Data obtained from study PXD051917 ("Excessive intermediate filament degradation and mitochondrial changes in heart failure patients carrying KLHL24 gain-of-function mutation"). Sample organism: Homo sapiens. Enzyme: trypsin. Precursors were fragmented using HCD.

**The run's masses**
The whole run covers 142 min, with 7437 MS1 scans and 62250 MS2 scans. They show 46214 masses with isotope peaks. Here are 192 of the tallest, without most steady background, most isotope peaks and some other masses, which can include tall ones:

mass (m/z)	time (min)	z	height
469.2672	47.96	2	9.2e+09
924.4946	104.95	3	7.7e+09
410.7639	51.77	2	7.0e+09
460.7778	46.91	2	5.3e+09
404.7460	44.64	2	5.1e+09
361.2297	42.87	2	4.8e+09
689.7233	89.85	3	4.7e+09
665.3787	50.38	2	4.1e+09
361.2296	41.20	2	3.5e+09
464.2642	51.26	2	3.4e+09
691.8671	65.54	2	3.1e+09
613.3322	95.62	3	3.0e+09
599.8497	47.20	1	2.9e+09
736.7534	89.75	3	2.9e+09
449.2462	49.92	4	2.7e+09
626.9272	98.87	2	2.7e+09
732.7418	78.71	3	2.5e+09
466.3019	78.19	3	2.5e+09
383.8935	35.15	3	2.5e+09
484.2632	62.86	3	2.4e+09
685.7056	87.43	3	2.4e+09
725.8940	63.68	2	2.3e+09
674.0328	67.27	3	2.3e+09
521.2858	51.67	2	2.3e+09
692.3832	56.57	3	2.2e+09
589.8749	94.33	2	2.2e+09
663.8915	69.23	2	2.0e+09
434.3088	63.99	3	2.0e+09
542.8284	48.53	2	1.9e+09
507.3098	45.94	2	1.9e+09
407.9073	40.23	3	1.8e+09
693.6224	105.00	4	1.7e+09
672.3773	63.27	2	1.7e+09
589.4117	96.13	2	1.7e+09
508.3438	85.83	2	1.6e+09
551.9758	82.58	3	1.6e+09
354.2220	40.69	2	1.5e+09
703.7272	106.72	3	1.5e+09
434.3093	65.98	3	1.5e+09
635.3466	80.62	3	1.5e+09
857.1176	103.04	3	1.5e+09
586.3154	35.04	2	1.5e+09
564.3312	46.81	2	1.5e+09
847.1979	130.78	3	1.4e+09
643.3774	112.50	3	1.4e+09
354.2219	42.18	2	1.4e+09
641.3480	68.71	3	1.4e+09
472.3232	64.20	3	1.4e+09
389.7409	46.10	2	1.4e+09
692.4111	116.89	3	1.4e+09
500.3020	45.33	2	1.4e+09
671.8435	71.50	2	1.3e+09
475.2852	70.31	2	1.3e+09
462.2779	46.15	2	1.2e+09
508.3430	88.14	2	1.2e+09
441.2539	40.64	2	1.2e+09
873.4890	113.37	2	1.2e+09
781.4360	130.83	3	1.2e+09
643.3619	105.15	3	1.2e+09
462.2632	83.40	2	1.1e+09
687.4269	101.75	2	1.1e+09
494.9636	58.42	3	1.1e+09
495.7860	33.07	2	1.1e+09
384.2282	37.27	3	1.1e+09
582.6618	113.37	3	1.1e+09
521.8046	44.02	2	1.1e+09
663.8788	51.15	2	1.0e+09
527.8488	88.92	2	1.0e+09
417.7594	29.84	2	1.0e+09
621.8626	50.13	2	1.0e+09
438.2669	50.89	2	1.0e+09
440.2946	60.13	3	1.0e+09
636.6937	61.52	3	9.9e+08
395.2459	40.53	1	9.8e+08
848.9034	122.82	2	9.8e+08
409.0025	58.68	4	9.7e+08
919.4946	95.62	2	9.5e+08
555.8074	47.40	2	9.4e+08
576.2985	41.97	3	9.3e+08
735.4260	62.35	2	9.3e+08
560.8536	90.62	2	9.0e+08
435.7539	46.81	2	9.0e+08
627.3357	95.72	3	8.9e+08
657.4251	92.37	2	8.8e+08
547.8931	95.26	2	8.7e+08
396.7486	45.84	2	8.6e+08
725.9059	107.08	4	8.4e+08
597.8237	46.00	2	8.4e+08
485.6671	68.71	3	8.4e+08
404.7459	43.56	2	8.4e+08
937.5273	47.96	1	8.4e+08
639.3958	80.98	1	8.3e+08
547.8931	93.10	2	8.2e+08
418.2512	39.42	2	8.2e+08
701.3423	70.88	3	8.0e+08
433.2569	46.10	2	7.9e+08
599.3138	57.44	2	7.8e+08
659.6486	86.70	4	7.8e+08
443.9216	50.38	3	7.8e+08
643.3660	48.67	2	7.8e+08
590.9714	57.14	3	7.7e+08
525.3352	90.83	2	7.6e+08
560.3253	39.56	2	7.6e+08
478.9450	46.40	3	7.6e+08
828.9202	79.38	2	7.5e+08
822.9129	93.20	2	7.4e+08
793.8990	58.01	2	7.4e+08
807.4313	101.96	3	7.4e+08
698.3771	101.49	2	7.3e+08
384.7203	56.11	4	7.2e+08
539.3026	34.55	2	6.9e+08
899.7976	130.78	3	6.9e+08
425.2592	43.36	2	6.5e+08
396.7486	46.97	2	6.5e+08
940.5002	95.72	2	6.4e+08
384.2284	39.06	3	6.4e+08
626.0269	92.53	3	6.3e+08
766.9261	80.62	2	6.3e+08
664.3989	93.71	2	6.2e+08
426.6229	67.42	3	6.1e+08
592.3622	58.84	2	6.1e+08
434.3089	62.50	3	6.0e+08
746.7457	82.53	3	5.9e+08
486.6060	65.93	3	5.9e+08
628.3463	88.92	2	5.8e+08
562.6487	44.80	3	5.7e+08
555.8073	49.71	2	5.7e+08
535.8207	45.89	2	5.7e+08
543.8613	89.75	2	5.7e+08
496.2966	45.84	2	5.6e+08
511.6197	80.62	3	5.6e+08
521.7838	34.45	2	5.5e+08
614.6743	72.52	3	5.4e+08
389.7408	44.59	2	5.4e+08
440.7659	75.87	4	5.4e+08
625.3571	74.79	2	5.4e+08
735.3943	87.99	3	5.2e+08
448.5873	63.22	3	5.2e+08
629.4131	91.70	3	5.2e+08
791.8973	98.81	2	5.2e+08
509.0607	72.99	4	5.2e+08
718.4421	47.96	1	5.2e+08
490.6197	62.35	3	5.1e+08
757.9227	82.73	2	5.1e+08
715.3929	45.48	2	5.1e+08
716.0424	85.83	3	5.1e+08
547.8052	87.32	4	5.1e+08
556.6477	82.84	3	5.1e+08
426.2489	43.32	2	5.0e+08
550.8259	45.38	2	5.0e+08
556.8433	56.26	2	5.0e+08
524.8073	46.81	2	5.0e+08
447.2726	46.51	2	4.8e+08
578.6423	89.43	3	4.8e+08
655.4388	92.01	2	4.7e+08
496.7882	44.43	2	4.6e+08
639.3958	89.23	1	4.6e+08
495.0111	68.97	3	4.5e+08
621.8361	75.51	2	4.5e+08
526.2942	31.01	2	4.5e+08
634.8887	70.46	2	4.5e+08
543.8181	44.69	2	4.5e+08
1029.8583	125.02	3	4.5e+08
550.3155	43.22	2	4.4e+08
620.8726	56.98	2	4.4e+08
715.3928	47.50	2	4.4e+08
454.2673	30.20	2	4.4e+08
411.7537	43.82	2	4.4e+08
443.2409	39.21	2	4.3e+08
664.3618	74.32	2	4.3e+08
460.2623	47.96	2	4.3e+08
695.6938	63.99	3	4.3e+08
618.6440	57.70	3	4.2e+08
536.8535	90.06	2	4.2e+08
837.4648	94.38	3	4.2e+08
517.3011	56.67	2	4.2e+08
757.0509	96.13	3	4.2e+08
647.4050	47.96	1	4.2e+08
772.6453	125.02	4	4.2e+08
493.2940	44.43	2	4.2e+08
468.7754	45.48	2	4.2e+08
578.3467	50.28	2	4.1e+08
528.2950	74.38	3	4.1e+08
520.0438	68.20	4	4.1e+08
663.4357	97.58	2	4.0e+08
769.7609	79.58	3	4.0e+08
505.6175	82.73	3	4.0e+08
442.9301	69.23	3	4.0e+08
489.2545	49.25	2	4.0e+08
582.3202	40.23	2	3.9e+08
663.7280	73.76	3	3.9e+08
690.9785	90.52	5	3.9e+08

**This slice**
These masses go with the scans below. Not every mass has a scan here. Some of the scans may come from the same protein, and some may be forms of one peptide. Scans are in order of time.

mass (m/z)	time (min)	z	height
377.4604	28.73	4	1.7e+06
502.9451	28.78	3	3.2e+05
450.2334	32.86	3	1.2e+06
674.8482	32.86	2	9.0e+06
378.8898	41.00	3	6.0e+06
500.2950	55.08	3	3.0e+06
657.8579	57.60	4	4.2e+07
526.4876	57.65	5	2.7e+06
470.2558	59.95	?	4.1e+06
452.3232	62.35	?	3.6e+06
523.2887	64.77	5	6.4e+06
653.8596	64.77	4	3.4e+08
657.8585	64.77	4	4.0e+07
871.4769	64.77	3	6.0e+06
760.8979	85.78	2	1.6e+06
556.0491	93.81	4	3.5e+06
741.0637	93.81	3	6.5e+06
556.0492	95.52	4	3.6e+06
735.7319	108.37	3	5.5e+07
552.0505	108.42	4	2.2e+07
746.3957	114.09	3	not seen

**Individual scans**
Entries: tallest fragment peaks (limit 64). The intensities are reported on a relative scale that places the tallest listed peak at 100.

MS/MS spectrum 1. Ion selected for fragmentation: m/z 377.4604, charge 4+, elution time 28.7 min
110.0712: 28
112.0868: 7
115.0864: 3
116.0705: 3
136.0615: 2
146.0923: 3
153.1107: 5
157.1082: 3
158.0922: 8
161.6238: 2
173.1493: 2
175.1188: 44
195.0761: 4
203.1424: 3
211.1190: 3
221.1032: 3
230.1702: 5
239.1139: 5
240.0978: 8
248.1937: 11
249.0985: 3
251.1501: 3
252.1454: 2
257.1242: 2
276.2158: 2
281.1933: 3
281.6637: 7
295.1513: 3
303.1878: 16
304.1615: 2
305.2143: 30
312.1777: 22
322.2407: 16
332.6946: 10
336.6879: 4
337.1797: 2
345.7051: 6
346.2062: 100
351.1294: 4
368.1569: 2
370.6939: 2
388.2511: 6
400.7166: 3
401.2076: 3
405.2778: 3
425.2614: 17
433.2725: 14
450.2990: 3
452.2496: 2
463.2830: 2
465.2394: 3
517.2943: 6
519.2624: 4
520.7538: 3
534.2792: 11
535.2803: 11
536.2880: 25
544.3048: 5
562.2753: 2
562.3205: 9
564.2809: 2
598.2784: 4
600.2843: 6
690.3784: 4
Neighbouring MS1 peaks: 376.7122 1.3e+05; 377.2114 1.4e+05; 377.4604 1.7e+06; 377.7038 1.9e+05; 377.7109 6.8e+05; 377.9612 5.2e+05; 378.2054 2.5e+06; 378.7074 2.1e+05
What each peak is:
y1: 175.1188
y2: 312.1777
y3: 425.2614
y4: 562.3205
y4^2+: 281.6637
y5: 690.3784
b1: 433.2725
y1-18: 157.1082
y1-17: 158.0922
y2-17: 295.1513
y5-17^2+: 337.1797
y6-17^2+: 401.2076
y7-17^2+: 465.2394
b2-17: 544.3048
a1: 405.2778
H immonium: 110.0712
R-17 immonium: 112.0868
tag ion: 305.2143
Potential peptides:
- [TMTpro]-QQQQQHLHR	firm, 99%

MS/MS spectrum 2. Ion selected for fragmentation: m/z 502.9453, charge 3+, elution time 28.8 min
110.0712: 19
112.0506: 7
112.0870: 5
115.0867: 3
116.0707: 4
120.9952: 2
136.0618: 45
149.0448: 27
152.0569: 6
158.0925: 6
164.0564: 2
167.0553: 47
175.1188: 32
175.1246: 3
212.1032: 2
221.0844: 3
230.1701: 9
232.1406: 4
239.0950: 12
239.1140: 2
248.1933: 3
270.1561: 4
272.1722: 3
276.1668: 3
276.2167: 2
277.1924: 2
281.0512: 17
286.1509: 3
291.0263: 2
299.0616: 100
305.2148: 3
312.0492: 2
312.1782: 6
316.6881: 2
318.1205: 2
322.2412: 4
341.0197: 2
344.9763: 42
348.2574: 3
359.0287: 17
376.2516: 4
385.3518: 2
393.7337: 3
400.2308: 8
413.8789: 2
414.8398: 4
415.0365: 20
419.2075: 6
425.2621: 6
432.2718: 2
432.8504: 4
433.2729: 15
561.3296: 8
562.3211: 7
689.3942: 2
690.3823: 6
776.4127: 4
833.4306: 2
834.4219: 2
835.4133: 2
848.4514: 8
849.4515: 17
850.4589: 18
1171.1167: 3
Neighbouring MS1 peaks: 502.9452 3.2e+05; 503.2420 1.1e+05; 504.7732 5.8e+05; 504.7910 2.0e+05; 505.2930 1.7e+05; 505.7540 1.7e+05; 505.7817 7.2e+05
Same neutral mass as scan 1, in a different charge state and at about the same time. The peaks in common include scan 1's b1, y1, y2, y3, y4 and y5.
What each peak is:
y1: 175.1188
y2: 312.1782
y3: 425.2621
y4: 562.3211
y5: 690.3823
b1: 433.2729
b2: 561.3296
b3: 689.3942
y1-17: 158.0925
H immonium: 110.0712
R-17 immonium: 112.0870
tag ion: 305.2148
Potential peptides:
- [TMTpro]-QQQQQHLHR	firm, 99%

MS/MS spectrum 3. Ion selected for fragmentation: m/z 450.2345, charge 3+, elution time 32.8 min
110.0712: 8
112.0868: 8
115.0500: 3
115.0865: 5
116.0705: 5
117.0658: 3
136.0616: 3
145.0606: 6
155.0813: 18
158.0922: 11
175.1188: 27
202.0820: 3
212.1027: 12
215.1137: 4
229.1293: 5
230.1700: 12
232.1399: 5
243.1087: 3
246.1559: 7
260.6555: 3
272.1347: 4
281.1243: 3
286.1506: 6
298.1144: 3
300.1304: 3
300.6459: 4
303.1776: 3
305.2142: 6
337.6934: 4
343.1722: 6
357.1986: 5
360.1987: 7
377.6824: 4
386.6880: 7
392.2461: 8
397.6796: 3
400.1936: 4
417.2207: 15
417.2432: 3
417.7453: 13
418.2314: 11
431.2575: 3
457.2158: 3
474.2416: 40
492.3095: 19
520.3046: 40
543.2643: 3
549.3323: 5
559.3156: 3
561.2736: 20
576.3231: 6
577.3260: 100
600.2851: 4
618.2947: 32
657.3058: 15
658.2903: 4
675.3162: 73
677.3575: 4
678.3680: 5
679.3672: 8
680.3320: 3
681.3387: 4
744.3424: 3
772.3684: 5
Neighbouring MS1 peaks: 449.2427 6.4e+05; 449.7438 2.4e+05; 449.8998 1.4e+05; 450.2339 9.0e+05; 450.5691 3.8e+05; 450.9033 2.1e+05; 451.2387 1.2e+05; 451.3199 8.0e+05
What each peak is:
y1: 175.1188
y2: 246.1559
y3: 303.1776
y4: 360.1987
y5: 417.2207
y6: 474.2416
y7: 561.2736
y8: 618.2947
y9: 675.3162
y10: 772.3684
y10^2+: 386.6880
b1: 392.2461
b3: 520.3046
b4: 577.3260
y1-17: 158.0922
y2-17: 229.1293
y3-17: 286.1506
y4-17: 343.1722
y5-17: 400.1936
y6-17: 457.2158
y7-18: 543.2643
y7-18^2+: 272.1347
y8-18: 600.2851
y8-18^2+: 300.6459
y9-18: 657.3058
y9-17: 658.2903
y10-18^2+: 377.6824
b2-18: 431.2575
b4-18: 559.3156
a3: 492.3095
a4: 549.3323
int. GG: 115.0500
int. GS-28: 117.0658
int. GS: 145.0606
int. GP: 155.0813
int. GGS: 202.0820
int. GPG: 212.1027
int. GGGA: 243.1087
R-17 immonium: 112.0868
tag ion: 305.2142
Potential peptides:
- [TMTpro]-SGAGPGGSGGGGAR	firm, 99%

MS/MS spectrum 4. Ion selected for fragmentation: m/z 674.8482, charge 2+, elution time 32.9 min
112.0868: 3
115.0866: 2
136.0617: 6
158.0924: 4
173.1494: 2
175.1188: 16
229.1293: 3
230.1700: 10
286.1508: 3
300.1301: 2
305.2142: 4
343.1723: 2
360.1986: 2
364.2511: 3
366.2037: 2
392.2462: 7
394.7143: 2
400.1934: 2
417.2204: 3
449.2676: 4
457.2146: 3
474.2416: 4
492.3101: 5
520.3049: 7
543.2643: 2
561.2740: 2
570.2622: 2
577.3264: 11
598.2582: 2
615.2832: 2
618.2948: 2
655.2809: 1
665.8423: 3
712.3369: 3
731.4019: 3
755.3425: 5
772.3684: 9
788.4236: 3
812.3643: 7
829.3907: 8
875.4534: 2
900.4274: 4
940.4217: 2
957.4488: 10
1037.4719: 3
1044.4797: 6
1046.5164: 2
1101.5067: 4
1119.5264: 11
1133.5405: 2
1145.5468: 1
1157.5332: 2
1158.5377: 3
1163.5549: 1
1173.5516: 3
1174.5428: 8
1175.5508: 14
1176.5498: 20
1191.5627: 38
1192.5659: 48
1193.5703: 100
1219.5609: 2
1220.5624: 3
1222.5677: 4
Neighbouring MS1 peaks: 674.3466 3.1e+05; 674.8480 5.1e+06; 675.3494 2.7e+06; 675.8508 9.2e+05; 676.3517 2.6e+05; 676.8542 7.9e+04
Same neutral mass as scan 3, at another charge and at about the same time. Shared peaks include scan 3's b4, y1, y4, y5, y6, y7, y8 and y10.
What each peak is:
y1: 175.1188
y4: 360.1986
y5: 417.2204
y6: 474.2416
y7: 561.2740
y8: 618.2948
y10: 772.3684
y11: 829.3907
y12: 900.4274
y13: 957.4488
b1: 392.2462
b2: 449.2676
b3: 520.3049
b4: 577.3264
b6: 731.4019
b7: 788.4236
b8: 875.4534
b11: 1046.5164
y1-17: 158.0924
y2-17: 229.1293
y3-17: 286.1508
y4-17: 343.1723
y5-17: 400.1934
y6-17: 457.2146
y7-18: 543.2643
y10-17: 755.3425
y11-17: 812.3643
y13-17: 940.4217
a1: 364.2511
a3: 492.3101
precursor-18^2+: 665.8423
R-17 immonium: 112.0868
tag ion: 305.2142
Potential peptides:
- [TMTpro]-SGAGPGGSGGGGAR	firm, 99%

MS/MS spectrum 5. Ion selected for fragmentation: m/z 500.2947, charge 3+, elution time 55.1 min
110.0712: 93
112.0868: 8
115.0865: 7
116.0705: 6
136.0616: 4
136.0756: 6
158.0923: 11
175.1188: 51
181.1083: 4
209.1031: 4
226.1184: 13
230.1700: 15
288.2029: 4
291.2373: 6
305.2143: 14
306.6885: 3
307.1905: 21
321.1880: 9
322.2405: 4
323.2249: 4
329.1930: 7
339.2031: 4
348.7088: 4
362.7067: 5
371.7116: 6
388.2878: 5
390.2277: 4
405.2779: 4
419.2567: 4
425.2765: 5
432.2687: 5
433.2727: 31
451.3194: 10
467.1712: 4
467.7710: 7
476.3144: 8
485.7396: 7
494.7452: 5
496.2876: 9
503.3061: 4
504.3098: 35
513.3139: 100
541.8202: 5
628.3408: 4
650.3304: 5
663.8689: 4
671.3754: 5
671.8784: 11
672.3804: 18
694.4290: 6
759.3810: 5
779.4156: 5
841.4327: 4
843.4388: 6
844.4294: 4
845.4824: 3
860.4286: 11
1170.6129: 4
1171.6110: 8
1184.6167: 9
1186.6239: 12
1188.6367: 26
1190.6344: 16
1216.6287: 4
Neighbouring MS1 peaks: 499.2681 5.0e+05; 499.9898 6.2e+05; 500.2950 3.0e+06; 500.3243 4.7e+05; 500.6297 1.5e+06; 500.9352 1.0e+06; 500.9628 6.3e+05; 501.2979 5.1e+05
What each peak is:
y1: 175.1188
y2: 288.2029
y4^2+: 425.2765
b3: 650.3304
b4^2+: 541.8202
y1-17: 158.0923
R-17 immonium: 112.0868
tag ion: 305.2143
Potential peptides:
- [TMTpro]-SEEK[TMTpro]ELR	tentative, 60%
Looks chimeric with: [TMTpro]-QAHTMDPQLR (3+), giving b2 504.3098, y4 513.3139, y5 628.3408, y6 759.3810, y7 860.4286

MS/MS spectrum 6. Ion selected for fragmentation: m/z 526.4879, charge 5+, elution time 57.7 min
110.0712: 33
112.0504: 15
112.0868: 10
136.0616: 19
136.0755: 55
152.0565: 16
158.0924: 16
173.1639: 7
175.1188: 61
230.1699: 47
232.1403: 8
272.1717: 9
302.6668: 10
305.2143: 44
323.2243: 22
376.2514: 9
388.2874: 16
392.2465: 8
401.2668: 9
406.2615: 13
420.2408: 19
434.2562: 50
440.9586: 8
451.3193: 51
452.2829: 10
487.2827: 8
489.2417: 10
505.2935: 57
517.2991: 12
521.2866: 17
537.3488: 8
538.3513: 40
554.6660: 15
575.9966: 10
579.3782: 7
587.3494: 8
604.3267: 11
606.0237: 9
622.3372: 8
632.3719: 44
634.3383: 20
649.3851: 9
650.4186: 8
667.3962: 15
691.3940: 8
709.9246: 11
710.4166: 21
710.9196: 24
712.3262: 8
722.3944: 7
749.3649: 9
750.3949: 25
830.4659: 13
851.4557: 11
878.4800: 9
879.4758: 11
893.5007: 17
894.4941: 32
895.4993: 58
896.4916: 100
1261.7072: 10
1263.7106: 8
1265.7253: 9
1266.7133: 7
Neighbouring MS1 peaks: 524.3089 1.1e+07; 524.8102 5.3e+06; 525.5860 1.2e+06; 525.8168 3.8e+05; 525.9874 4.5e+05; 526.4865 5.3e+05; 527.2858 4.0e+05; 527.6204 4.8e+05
What each peak is:
y1: 175.1188
y2: 272.1717
y4^2+: 401.2668
y6^3+: 440.9586
y9^3+: 575.9966
b1: 434.2562
b2: 505.2935
b3: 634.3383
b4: 749.3649
y1-17: 158.0924
b2-18: 487.2827
a1: 406.2615
int. ESK[TMTpro]: 649.3851
R-17 immonium: 112.0868
tag ion: 305.2143
Potential peptides:
- [TMTpro]-EAEDGPM[Oxidation]EESK[TMTpro]PK[TMTpro]PR	firm, 99%

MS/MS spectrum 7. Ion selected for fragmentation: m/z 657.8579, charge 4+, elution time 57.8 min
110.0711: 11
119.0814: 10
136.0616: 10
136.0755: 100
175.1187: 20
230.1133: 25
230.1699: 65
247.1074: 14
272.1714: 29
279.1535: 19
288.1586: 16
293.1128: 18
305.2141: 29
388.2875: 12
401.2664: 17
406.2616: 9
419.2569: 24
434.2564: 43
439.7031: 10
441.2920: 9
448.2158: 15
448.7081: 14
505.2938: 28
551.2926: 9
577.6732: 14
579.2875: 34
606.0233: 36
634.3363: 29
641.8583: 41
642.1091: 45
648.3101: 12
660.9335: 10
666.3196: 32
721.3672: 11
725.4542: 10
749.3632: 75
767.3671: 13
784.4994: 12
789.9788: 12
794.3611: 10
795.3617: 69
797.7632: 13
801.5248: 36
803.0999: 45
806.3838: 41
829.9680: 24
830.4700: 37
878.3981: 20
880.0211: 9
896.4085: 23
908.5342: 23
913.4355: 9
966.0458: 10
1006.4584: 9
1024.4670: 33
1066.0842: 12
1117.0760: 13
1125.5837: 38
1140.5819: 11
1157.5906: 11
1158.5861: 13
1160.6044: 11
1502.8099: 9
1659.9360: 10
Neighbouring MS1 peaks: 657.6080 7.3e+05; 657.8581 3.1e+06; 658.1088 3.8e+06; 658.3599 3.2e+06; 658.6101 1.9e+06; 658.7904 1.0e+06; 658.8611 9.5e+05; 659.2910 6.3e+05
Same neutral mass as scan 6, in a different charge state and at about the same time. Recurring here: that scan's b1, b2, b3, b4, y1, y2 and y4^2+.
What each peak is:
y1: 175.1187
y2: 272.1714
y4: 801.5248
y4^2+: 401.2664
y6^2+: 660.9335
y7^2+: 725.4542
y8^2+: 789.9788
b1: 434.2564
b2: 505.2938
b3: 634.3363
b4: 749.3632
b5: 806.3838
y4-17: 784.4994
a1: 406.2616
a4: 721.3672
precursor-64^4+: 641.8583
tag ion: 305.2141
precursor-64^4+ M+1: 642.1091
Potential peptides:
- [TMTpro]-EAEDGPM[Oxidation]EESK[TMTpro]PK[TMTpro]PR	firm, 99%

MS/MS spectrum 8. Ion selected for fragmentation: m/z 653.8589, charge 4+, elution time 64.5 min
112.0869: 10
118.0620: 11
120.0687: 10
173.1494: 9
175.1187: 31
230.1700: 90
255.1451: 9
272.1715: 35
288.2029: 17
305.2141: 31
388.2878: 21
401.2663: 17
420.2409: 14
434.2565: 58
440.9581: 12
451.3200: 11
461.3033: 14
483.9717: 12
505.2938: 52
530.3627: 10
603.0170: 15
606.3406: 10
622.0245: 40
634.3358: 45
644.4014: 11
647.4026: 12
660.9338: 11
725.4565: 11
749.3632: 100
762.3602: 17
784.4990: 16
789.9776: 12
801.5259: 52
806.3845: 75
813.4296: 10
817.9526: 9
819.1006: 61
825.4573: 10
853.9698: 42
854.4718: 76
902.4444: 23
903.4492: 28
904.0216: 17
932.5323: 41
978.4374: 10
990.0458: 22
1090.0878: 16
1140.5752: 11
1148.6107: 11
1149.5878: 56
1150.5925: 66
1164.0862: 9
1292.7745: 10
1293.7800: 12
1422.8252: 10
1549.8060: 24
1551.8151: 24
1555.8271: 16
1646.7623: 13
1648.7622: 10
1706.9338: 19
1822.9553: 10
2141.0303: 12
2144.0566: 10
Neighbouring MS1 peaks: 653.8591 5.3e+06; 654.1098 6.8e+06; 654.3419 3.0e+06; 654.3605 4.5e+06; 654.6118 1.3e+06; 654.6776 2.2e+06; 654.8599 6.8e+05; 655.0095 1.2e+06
Compared with scan 7, this peptide measures about 16.00 Da lighter. Recurring here: that scan's b5, y1, y2, y4, y4^2+, y6^2+, y7^2+ and y8^2+.
What each peak is:
y1: 175.1187
y2: 272.1715
y4: 801.5259
y4^2+: 401.2663
y6^2+: 660.9338
y6^3+: 440.9581
y7^2+: 725.4565
y7^3+: 483.9717
y8^2+: 789.9776
y10^2+: 904.0216
y10^3+: 603.0170
y11^2+: 932.5323
y11^3+: 622.0245
y12^2+: 990.0458
y14^2+: 1090.0878
b1: 434.2565
b2: 505.2938
b3: 634.3358
b4: 749.3632
b5: 806.3845
y2-17: 255.1451
y4-17: 784.4990
a3: 606.3406
int. K[TMTpro]P: 530.3627
R-17 immonium: 112.0869
tag ion: 305.2141
Potential peptides:
- [TMTpro]-EAEDGPMEESK[TMTpro]PK[TMTpro]PR	firm, 99%

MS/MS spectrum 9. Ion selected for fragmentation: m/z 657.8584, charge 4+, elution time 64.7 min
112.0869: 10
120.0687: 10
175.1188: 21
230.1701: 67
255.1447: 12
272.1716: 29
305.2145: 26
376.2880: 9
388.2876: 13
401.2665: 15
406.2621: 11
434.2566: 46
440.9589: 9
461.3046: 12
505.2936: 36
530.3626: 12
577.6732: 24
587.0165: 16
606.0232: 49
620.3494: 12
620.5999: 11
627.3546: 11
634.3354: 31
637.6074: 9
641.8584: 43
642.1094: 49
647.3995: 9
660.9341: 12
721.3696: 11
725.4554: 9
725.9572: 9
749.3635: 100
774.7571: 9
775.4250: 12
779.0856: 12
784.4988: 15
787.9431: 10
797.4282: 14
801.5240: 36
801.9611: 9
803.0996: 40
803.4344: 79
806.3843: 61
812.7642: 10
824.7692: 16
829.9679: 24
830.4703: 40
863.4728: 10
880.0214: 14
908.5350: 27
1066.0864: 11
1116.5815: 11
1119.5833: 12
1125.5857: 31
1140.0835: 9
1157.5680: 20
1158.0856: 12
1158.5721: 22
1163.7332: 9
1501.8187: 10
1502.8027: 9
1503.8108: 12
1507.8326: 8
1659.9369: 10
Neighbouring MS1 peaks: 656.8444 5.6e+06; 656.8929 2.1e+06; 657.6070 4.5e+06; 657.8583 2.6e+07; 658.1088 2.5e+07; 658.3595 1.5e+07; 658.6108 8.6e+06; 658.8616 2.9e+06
Same neutral mass as scan 6, in a different charge state, but 7 min later. The peaks in common include scan 6's b1, b2, b3, b4, y1, y2, y4^2+ and y6^3+.
What each peak is:
y1: 175.1188
y2: 272.1716
y4: 801.5240
y4^2+: 401.2665
y6^2+: 660.9341
y6^3+: 440.9589
y7^2+: 725.4554
y11^3+: 627.3546
b1: 434.2566
b2: 505.2936
b3: 634.3354
b4: 749.3635
b5: 806.3843
y2-17: 255.1447
y4-17: 784.4988
a1: 406.2621
a4: 721.3696
precursor-64^4+: 641.8584
R-17 immonium: 112.0869
tag ion: 305.2145
precursor-64^4+ M+1: 642.1094
y7^2+ M+1: 725.9572
Potential peptides:
- [TMTpro]-EAEDGPM[Oxidation]EESK[TMTpro]PK[TMTpro]PR	firm, 99%

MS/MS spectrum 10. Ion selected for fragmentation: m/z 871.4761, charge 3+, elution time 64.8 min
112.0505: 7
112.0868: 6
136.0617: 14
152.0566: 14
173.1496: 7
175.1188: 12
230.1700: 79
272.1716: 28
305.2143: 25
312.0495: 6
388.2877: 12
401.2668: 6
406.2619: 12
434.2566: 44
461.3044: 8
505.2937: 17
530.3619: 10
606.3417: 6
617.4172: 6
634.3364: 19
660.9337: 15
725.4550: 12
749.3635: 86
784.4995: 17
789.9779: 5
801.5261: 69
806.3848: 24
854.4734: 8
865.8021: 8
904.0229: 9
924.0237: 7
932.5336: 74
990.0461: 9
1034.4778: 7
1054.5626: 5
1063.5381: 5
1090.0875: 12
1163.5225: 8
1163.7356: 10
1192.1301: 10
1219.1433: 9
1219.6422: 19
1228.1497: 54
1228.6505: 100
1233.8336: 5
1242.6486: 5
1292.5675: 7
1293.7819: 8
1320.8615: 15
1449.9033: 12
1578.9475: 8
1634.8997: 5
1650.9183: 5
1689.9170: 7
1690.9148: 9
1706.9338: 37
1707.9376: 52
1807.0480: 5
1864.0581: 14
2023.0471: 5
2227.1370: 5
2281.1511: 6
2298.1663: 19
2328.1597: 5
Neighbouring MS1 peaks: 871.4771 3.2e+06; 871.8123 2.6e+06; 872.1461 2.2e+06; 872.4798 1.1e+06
The same neutral mass as scan 8, at another charge and at about the same time. The peaks in common include scan 8's y4^2+, y6^2+, y7^2+, y8^2+, y10^2+, y11^2+, y12^2+ and y14^2+.
What each peak is:
y1: 175.1188
y2: 272.1716
y4: 801.5261
y4^2+: 401.2668
y5: 1233.8336
y5^2+: 617.4172
y6: 1320.8615
y6^2+: 660.9337
y7: 1449.9033
y7^2+: 725.4550
y8: 1578.9475
y8^2+: 789.9779
y10: 1807.0480
y10^2+: 904.0229
y11: 1864.0581
y11^2+: 932.5336
y12^2+: 990.0461
y13^2+: 1054.5626
y14^2+: 1090.0875
b1: 434.2566
b2: 505.2937
b3: 634.3364
b4: 749.3635
b5: 806.3848
b7: 1034.4778
b8: 1163.5225
b9: 1292.5675
y4-17: 784.4995
y11-17^2+: 924.0237
a1: 406.2619
a3: 606.3417
precursor-17^3+: 865.8021
int. K[TMTpro]P: 530.3619
R-17 immonium: 112.0868
tag ion: 305.2143
Potential peptides:
- [TMTpro]-EAEDGPMEESK[TMTpro]PK[TMTpro]PR	firm, 99%

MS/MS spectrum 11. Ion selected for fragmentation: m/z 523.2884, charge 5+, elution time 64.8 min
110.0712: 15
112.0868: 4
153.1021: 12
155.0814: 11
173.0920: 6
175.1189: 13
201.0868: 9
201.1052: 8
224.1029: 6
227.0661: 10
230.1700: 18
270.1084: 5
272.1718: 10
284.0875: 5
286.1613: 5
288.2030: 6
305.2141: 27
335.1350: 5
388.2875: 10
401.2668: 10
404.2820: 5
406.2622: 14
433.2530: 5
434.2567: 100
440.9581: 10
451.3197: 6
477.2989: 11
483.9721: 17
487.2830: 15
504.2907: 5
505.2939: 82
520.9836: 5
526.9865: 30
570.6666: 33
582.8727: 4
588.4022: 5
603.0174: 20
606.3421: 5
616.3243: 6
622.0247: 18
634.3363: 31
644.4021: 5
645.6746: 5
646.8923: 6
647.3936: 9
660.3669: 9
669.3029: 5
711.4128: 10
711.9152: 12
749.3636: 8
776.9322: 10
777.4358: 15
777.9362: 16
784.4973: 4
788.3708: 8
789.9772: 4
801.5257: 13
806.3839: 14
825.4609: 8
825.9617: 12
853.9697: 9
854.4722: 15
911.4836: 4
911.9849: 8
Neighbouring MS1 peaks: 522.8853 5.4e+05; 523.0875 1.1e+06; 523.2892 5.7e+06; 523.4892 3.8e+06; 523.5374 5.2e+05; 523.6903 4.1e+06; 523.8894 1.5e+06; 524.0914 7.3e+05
The same neutral mass as scan 10, in a different charge state and at about the same time. The peaks in common include scan 10's b3, b4, b5, y1, y2, y4, y4^2+ and y8^2+.
What each peak is:
y1: 175.1189
y2: 272.1718
y4: 801.5257
y4^2+: 401.2668
y6^3+: 440.9581
y7^3+: 483.9721
y8^2+: 789.9772
y8^3+: 526.9865
y9^3+: 570.6666
y10^3+: 603.0174
y11^3+: 622.0247
y12^3+: 660.3669
b1: 434.2567
b2: 505.2939
b3: 634.3363
b4: 749.3636
b5: 806.3839
y4-17: 784.4973
b2-18: 487.2830
b3-18: 616.3243
b5-18: 788.3708
a1: 406.2622
a2: 477.2989
a3: 606.3421
int. GP: 155.0814
int. AE-28: 173.0920
int. AE: 201.0868
int. DGP: 270.1084
R-17 immonium: 112.0868
tag ion: 305.2141
Potential peptides:
- [TMTpro]-EAEDGPMEESK[TMTpro]PK[TMTpro]PR	firm, 99%

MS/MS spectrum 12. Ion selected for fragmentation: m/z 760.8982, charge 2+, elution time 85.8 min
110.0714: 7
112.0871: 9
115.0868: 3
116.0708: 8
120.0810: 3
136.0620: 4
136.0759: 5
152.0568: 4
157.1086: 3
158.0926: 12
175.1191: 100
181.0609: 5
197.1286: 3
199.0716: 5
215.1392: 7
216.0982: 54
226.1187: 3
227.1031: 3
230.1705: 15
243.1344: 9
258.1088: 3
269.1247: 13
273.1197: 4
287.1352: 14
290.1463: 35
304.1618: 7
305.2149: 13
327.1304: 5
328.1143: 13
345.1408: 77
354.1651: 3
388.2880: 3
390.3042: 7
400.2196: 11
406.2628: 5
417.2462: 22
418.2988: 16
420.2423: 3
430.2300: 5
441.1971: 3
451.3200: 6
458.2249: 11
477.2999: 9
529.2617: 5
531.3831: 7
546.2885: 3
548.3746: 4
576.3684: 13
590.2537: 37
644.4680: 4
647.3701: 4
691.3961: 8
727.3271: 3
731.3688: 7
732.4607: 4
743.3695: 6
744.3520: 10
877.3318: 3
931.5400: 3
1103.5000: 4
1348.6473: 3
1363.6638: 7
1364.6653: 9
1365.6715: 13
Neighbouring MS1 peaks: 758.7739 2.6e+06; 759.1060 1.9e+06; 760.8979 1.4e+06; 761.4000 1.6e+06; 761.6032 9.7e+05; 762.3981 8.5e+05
What each peak is:
y1: 175.1191
y2: 290.1463
y6: 590.2537
y9: 877.3318
y11: 1103.5000
b1: 418.2988
b2: 531.3831
b3: 644.4680
b6: 931.5400
y1-18: 157.1086
y1-17: 158.0926
y2-17: 273.1197
a1: 390.3042
R-17 immonium: 112.0871
tag ion: 305.2149
Potential peptides:
- [TMTpro]-LLIDGDGAGDDR	firm, 99%

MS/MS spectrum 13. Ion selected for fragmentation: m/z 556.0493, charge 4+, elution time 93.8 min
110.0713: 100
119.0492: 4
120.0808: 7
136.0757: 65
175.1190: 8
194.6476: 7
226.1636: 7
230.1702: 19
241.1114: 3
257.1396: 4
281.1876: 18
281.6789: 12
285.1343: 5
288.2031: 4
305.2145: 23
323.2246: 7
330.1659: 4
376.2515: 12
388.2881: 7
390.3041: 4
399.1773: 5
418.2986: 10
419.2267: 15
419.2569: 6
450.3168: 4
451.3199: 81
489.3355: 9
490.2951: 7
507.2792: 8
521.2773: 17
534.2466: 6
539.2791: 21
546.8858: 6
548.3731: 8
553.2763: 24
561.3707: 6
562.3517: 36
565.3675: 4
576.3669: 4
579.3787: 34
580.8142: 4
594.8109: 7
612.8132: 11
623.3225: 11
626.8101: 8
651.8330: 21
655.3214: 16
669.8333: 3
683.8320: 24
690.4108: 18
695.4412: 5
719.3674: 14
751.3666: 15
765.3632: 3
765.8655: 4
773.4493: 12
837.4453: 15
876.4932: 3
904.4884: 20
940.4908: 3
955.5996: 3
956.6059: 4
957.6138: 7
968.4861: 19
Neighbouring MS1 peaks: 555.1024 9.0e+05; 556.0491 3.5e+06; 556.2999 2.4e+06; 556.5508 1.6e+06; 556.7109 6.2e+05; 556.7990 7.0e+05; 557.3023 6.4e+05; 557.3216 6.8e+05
What each peak is:
y1: 451.3199
y1^2+: 226.1636
y2: 579.3787
b1: 376.2515
b2: 489.3355
b3: 576.3669
b4: 690.4108
b5: 837.4453
b6: 968.4861
b7^2+: 553.2763
b8^2+: 626.8101
b9^2+: 655.3214
b10^2+: 683.8320
b11^2+: 765.3632
y2-18: 561.3707
y2-17: 562.3517
y2-17^2+: 281.6789
b5-64: 773.4493
b6-64: 904.4884
a3: 548.3731
a6: 940.4908
int. HF-28: 257.1396
int. HF: 285.1343
int. HFGG: 399.1773
H immonium: 110.0713
F immonium: 120.0808
Y immonium: 136.0757
tag ion: 305.2145
b11^2+ M+1: 765.8655
Potential peptides:
- [TMTpro]-ALSNM[Oxidation]MHFGGYIQK[TMTpro]	firm, 98%

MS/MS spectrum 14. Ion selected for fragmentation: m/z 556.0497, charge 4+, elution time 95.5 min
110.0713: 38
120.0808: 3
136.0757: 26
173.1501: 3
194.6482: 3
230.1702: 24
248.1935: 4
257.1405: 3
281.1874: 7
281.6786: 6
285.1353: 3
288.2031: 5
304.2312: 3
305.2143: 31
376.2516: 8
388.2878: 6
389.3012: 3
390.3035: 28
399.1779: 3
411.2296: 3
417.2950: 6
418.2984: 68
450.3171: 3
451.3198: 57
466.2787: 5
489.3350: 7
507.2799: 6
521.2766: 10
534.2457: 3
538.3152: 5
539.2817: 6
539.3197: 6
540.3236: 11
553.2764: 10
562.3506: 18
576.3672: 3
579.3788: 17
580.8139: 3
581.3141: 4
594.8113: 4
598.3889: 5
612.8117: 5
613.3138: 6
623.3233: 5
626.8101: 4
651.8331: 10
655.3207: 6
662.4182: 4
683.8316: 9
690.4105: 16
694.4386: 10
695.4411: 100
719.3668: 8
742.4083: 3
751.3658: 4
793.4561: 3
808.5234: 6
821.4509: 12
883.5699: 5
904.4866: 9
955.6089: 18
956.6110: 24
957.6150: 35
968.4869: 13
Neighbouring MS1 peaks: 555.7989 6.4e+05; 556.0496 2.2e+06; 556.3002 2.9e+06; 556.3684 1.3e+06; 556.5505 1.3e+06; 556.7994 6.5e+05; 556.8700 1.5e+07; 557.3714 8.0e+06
The same precursor as scan 13, but 2 min later. A modification may sit on another residue here, which would move the fragments between the two sites. Recurring here: that scan's b4, b6, b7^2+, b8^2+, b9^2+, b10^2+, y1 and y2.
What each peak is:
y1: 451.3198
y2: 579.3788
b1: 376.2516
b2: 489.3350
b3: 576.3672
b4: 690.4105
b5: 821.4509
b6: 968.4869
b7^2+: 553.2764
b8^2+: 626.8101
b9^2+: 655.3207
b10^2+: 683.8316
y2-17: 562.3506
y2-17^2+: 281.6786
b6-64: 904.4866
a4: 662.4182
a5: 793.4561
int. HFGG: 399.1779
H immonium: 110.0713
F immonium: 120.0808
Y immonium: 136.0757
tag ion: 305.2143
Potential peptides:
- [TMTpro]-ALSNMM[Oxidation]HFGGYIQK[TMTpro]	firm, 98%

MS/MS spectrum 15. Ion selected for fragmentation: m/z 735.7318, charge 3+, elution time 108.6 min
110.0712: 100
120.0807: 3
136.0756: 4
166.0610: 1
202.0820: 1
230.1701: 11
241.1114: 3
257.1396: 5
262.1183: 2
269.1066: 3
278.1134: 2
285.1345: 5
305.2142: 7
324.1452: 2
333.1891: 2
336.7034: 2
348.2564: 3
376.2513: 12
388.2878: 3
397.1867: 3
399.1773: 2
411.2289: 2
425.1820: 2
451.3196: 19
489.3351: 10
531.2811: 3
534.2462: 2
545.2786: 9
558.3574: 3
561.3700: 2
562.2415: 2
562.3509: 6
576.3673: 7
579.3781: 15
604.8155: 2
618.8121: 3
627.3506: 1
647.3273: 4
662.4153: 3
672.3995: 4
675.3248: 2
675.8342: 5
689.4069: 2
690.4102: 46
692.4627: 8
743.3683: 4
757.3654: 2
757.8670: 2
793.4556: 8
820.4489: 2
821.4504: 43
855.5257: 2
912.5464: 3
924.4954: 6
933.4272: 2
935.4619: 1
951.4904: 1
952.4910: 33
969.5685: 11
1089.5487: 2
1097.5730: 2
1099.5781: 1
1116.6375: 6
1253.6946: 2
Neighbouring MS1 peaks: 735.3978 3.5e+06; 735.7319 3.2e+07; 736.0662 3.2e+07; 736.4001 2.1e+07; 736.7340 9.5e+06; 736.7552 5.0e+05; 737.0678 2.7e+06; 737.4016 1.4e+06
Relative to scan 13, the neutral mass is about 15.99 Da lighter. Shared peaks include that scan's b1, b2, b3, b4, y1 and y2. Shifted by that mass, divided by the ion's charge: scan 13's b5 to 821.4504, b6 to 952.4910, b7^2+ to 545.2786, b8^2+ to 618.8121, b9^2+ to 647.3273.
What each peak is:
y1: 451.3196
y2: 579.3781
y3: 692.4627
y4: 855.5257
y5: 912.5464
y6: 969.5685
y7: 1116.6375
y8: 1253.6946
y8^2+: 627.3506
b1: 376.2513
b2: 489.3351
b3: 576.3673
b4: 690.4102
b5: 821.4504
b6: 952.4910
b7: 1089.5487
b7^2+: 545.2786
b8^2+: 618.8121
b9^2+: 647.3273
b10^2+: 675.8342
b11^2+: 757.3654
y2-18: 561.3700
y2-17: 562.3509
b3-18: 558.3574
b4-18: 672.3995
b6-17: 935.4619
a1: 348.2564
a4: 662.4153
a5: 793.4556
a6: 924.4954
int. SN: 202.0820
int. MH-28: 241.1114
int. HF-28: 257.1396
int. FGG: 262.1183
int. MH: 269.1066
int. GGY: 278.1134
int. HF: 285.1345
int. HFGG: 399.1773
int. FGGY: 425.1820
H immonium: 110.0712
F immonium: 120.0807
Y immonium: 136.0756
tag ion: 305.2142
b11^2+ M+1: 757.8670
Potential peptides:
- [TMTpro]-ALSNMMHFGGYIQK[TMTpro]	firm, 99%

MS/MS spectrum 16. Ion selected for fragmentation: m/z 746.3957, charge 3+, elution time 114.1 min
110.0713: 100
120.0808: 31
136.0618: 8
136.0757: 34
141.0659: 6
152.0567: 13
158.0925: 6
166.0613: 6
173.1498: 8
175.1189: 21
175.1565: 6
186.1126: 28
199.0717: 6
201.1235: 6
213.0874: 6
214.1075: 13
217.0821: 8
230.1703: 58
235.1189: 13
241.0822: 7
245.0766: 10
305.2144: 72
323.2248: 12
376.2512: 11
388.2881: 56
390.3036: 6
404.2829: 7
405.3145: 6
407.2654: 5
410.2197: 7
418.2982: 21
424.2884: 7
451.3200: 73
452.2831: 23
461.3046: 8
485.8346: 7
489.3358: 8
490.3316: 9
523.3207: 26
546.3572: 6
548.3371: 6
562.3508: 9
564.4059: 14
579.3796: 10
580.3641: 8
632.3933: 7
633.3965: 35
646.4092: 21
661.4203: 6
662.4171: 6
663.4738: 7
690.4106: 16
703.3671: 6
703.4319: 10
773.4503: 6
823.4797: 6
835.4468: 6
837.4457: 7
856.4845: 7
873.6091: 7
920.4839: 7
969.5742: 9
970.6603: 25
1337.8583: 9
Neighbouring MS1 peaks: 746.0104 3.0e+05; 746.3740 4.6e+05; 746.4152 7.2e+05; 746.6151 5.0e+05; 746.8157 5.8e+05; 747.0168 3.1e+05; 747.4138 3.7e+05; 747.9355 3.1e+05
Compared with scan 14, this peptide measures about 16.00 Da heavier. Shared peaks include scan 14's b1, b2, b4, y1 and y2. Moved by the same mass: that scan's b5 to 837.4457.
What each peak is:
y1: 451.3200
y2: 579.3796
y6: 969.5742
b1: 376.2512
b2: 489.3358
b4: 690.4106
b5: 837.4457
y2-17: 562.3508
b5-64: 773.4503
b6-64: 920.4839
a4: 662.4171
H immonium: 110.0713
F immonium: 120.0808
Y immonium: 136.0757
tag ion: 305.2144
Potential peptides:
- [TMTpro]-ALSNM[Oxidation]M[Oxidation]HFGGYIQK[TMTpro]	firm, 99%

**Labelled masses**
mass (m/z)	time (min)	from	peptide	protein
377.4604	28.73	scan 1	[TMTpro]-QQQQQHLHR	FAM120C
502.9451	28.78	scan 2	[TMTpro]-QQQQQHLHR	FAM120C
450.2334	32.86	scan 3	[TMTpro]-SGAGPGGSGGGGAR	EIF2B5
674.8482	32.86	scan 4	[TMTpro]-SGAGPGGSGGGGAR	EIF2B5
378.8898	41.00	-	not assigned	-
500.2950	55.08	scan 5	[TMTpro]-SEEK[TMTpro]ELR (uncertain)	-
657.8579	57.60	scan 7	[TMTpro]-EAEDGPM[Oxidation]EESK[TMTpro]PK[TMTpro]PR	TNNT2
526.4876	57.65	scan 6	[TMTpro]-EAEDGPM[Oxidation]EESK[TMTpro]PK[TMTpro]PR	TNNT2
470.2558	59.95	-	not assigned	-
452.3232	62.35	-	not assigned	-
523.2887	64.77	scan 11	[TMTpro]-EAEDGPMEESK[TMTpro]PK[TMTpro]PR	TNNT2
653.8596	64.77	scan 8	[TMTpro]-EAEDGPMEESK[TMTpro]PK[TMTpro]PR	TNNT2
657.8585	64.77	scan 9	[TMTpro]-EAEDGPM[Oxidation]EESK[TMTpro]PK[TMTpro]PR	TNNT2
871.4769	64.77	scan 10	[TMTpro]-EAEDGPMEESK[TMTpro]PK[TMTpro]PR	TNNT2
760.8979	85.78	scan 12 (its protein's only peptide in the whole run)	[TMTpro]-LLIDGDGAGDDR	THOC7 (rests on one peptide)
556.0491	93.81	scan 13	[TMTpro]-ALSNM[Oxidation]MHFGGYIQK[TMTpro]	TNNT2
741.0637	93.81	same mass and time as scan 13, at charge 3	[TMTpro]-ALSNM[Oxidation]MHFGGYIQK[TMTpro]	TNNT2
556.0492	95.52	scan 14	[TMTpro]-ALSNMM[Oxidation]HFGGYIQK[TMTpro]	TNNT2
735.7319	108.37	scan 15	[TMTpro]-ALSNMMHFGGYIQK[TMTpro]	TNNT2
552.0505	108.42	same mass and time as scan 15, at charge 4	[TMTpro]-ALSNMMHFGGYIQK[TMTpro]	TNNT2
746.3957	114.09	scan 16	[TMTpro]-ALSNM[Oxidation]M[Oxidation]HFGGYIQK[TMTpro]	TNNT2

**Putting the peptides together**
- Scans 6, 7, 8, 9, 10, 11, 13, 14, 15 and 16: 2 peptides of Troponin T, cardiac muscle (TNNT2, P45379). These scans cover residues 64-78 and 187-200 of its 298 residues.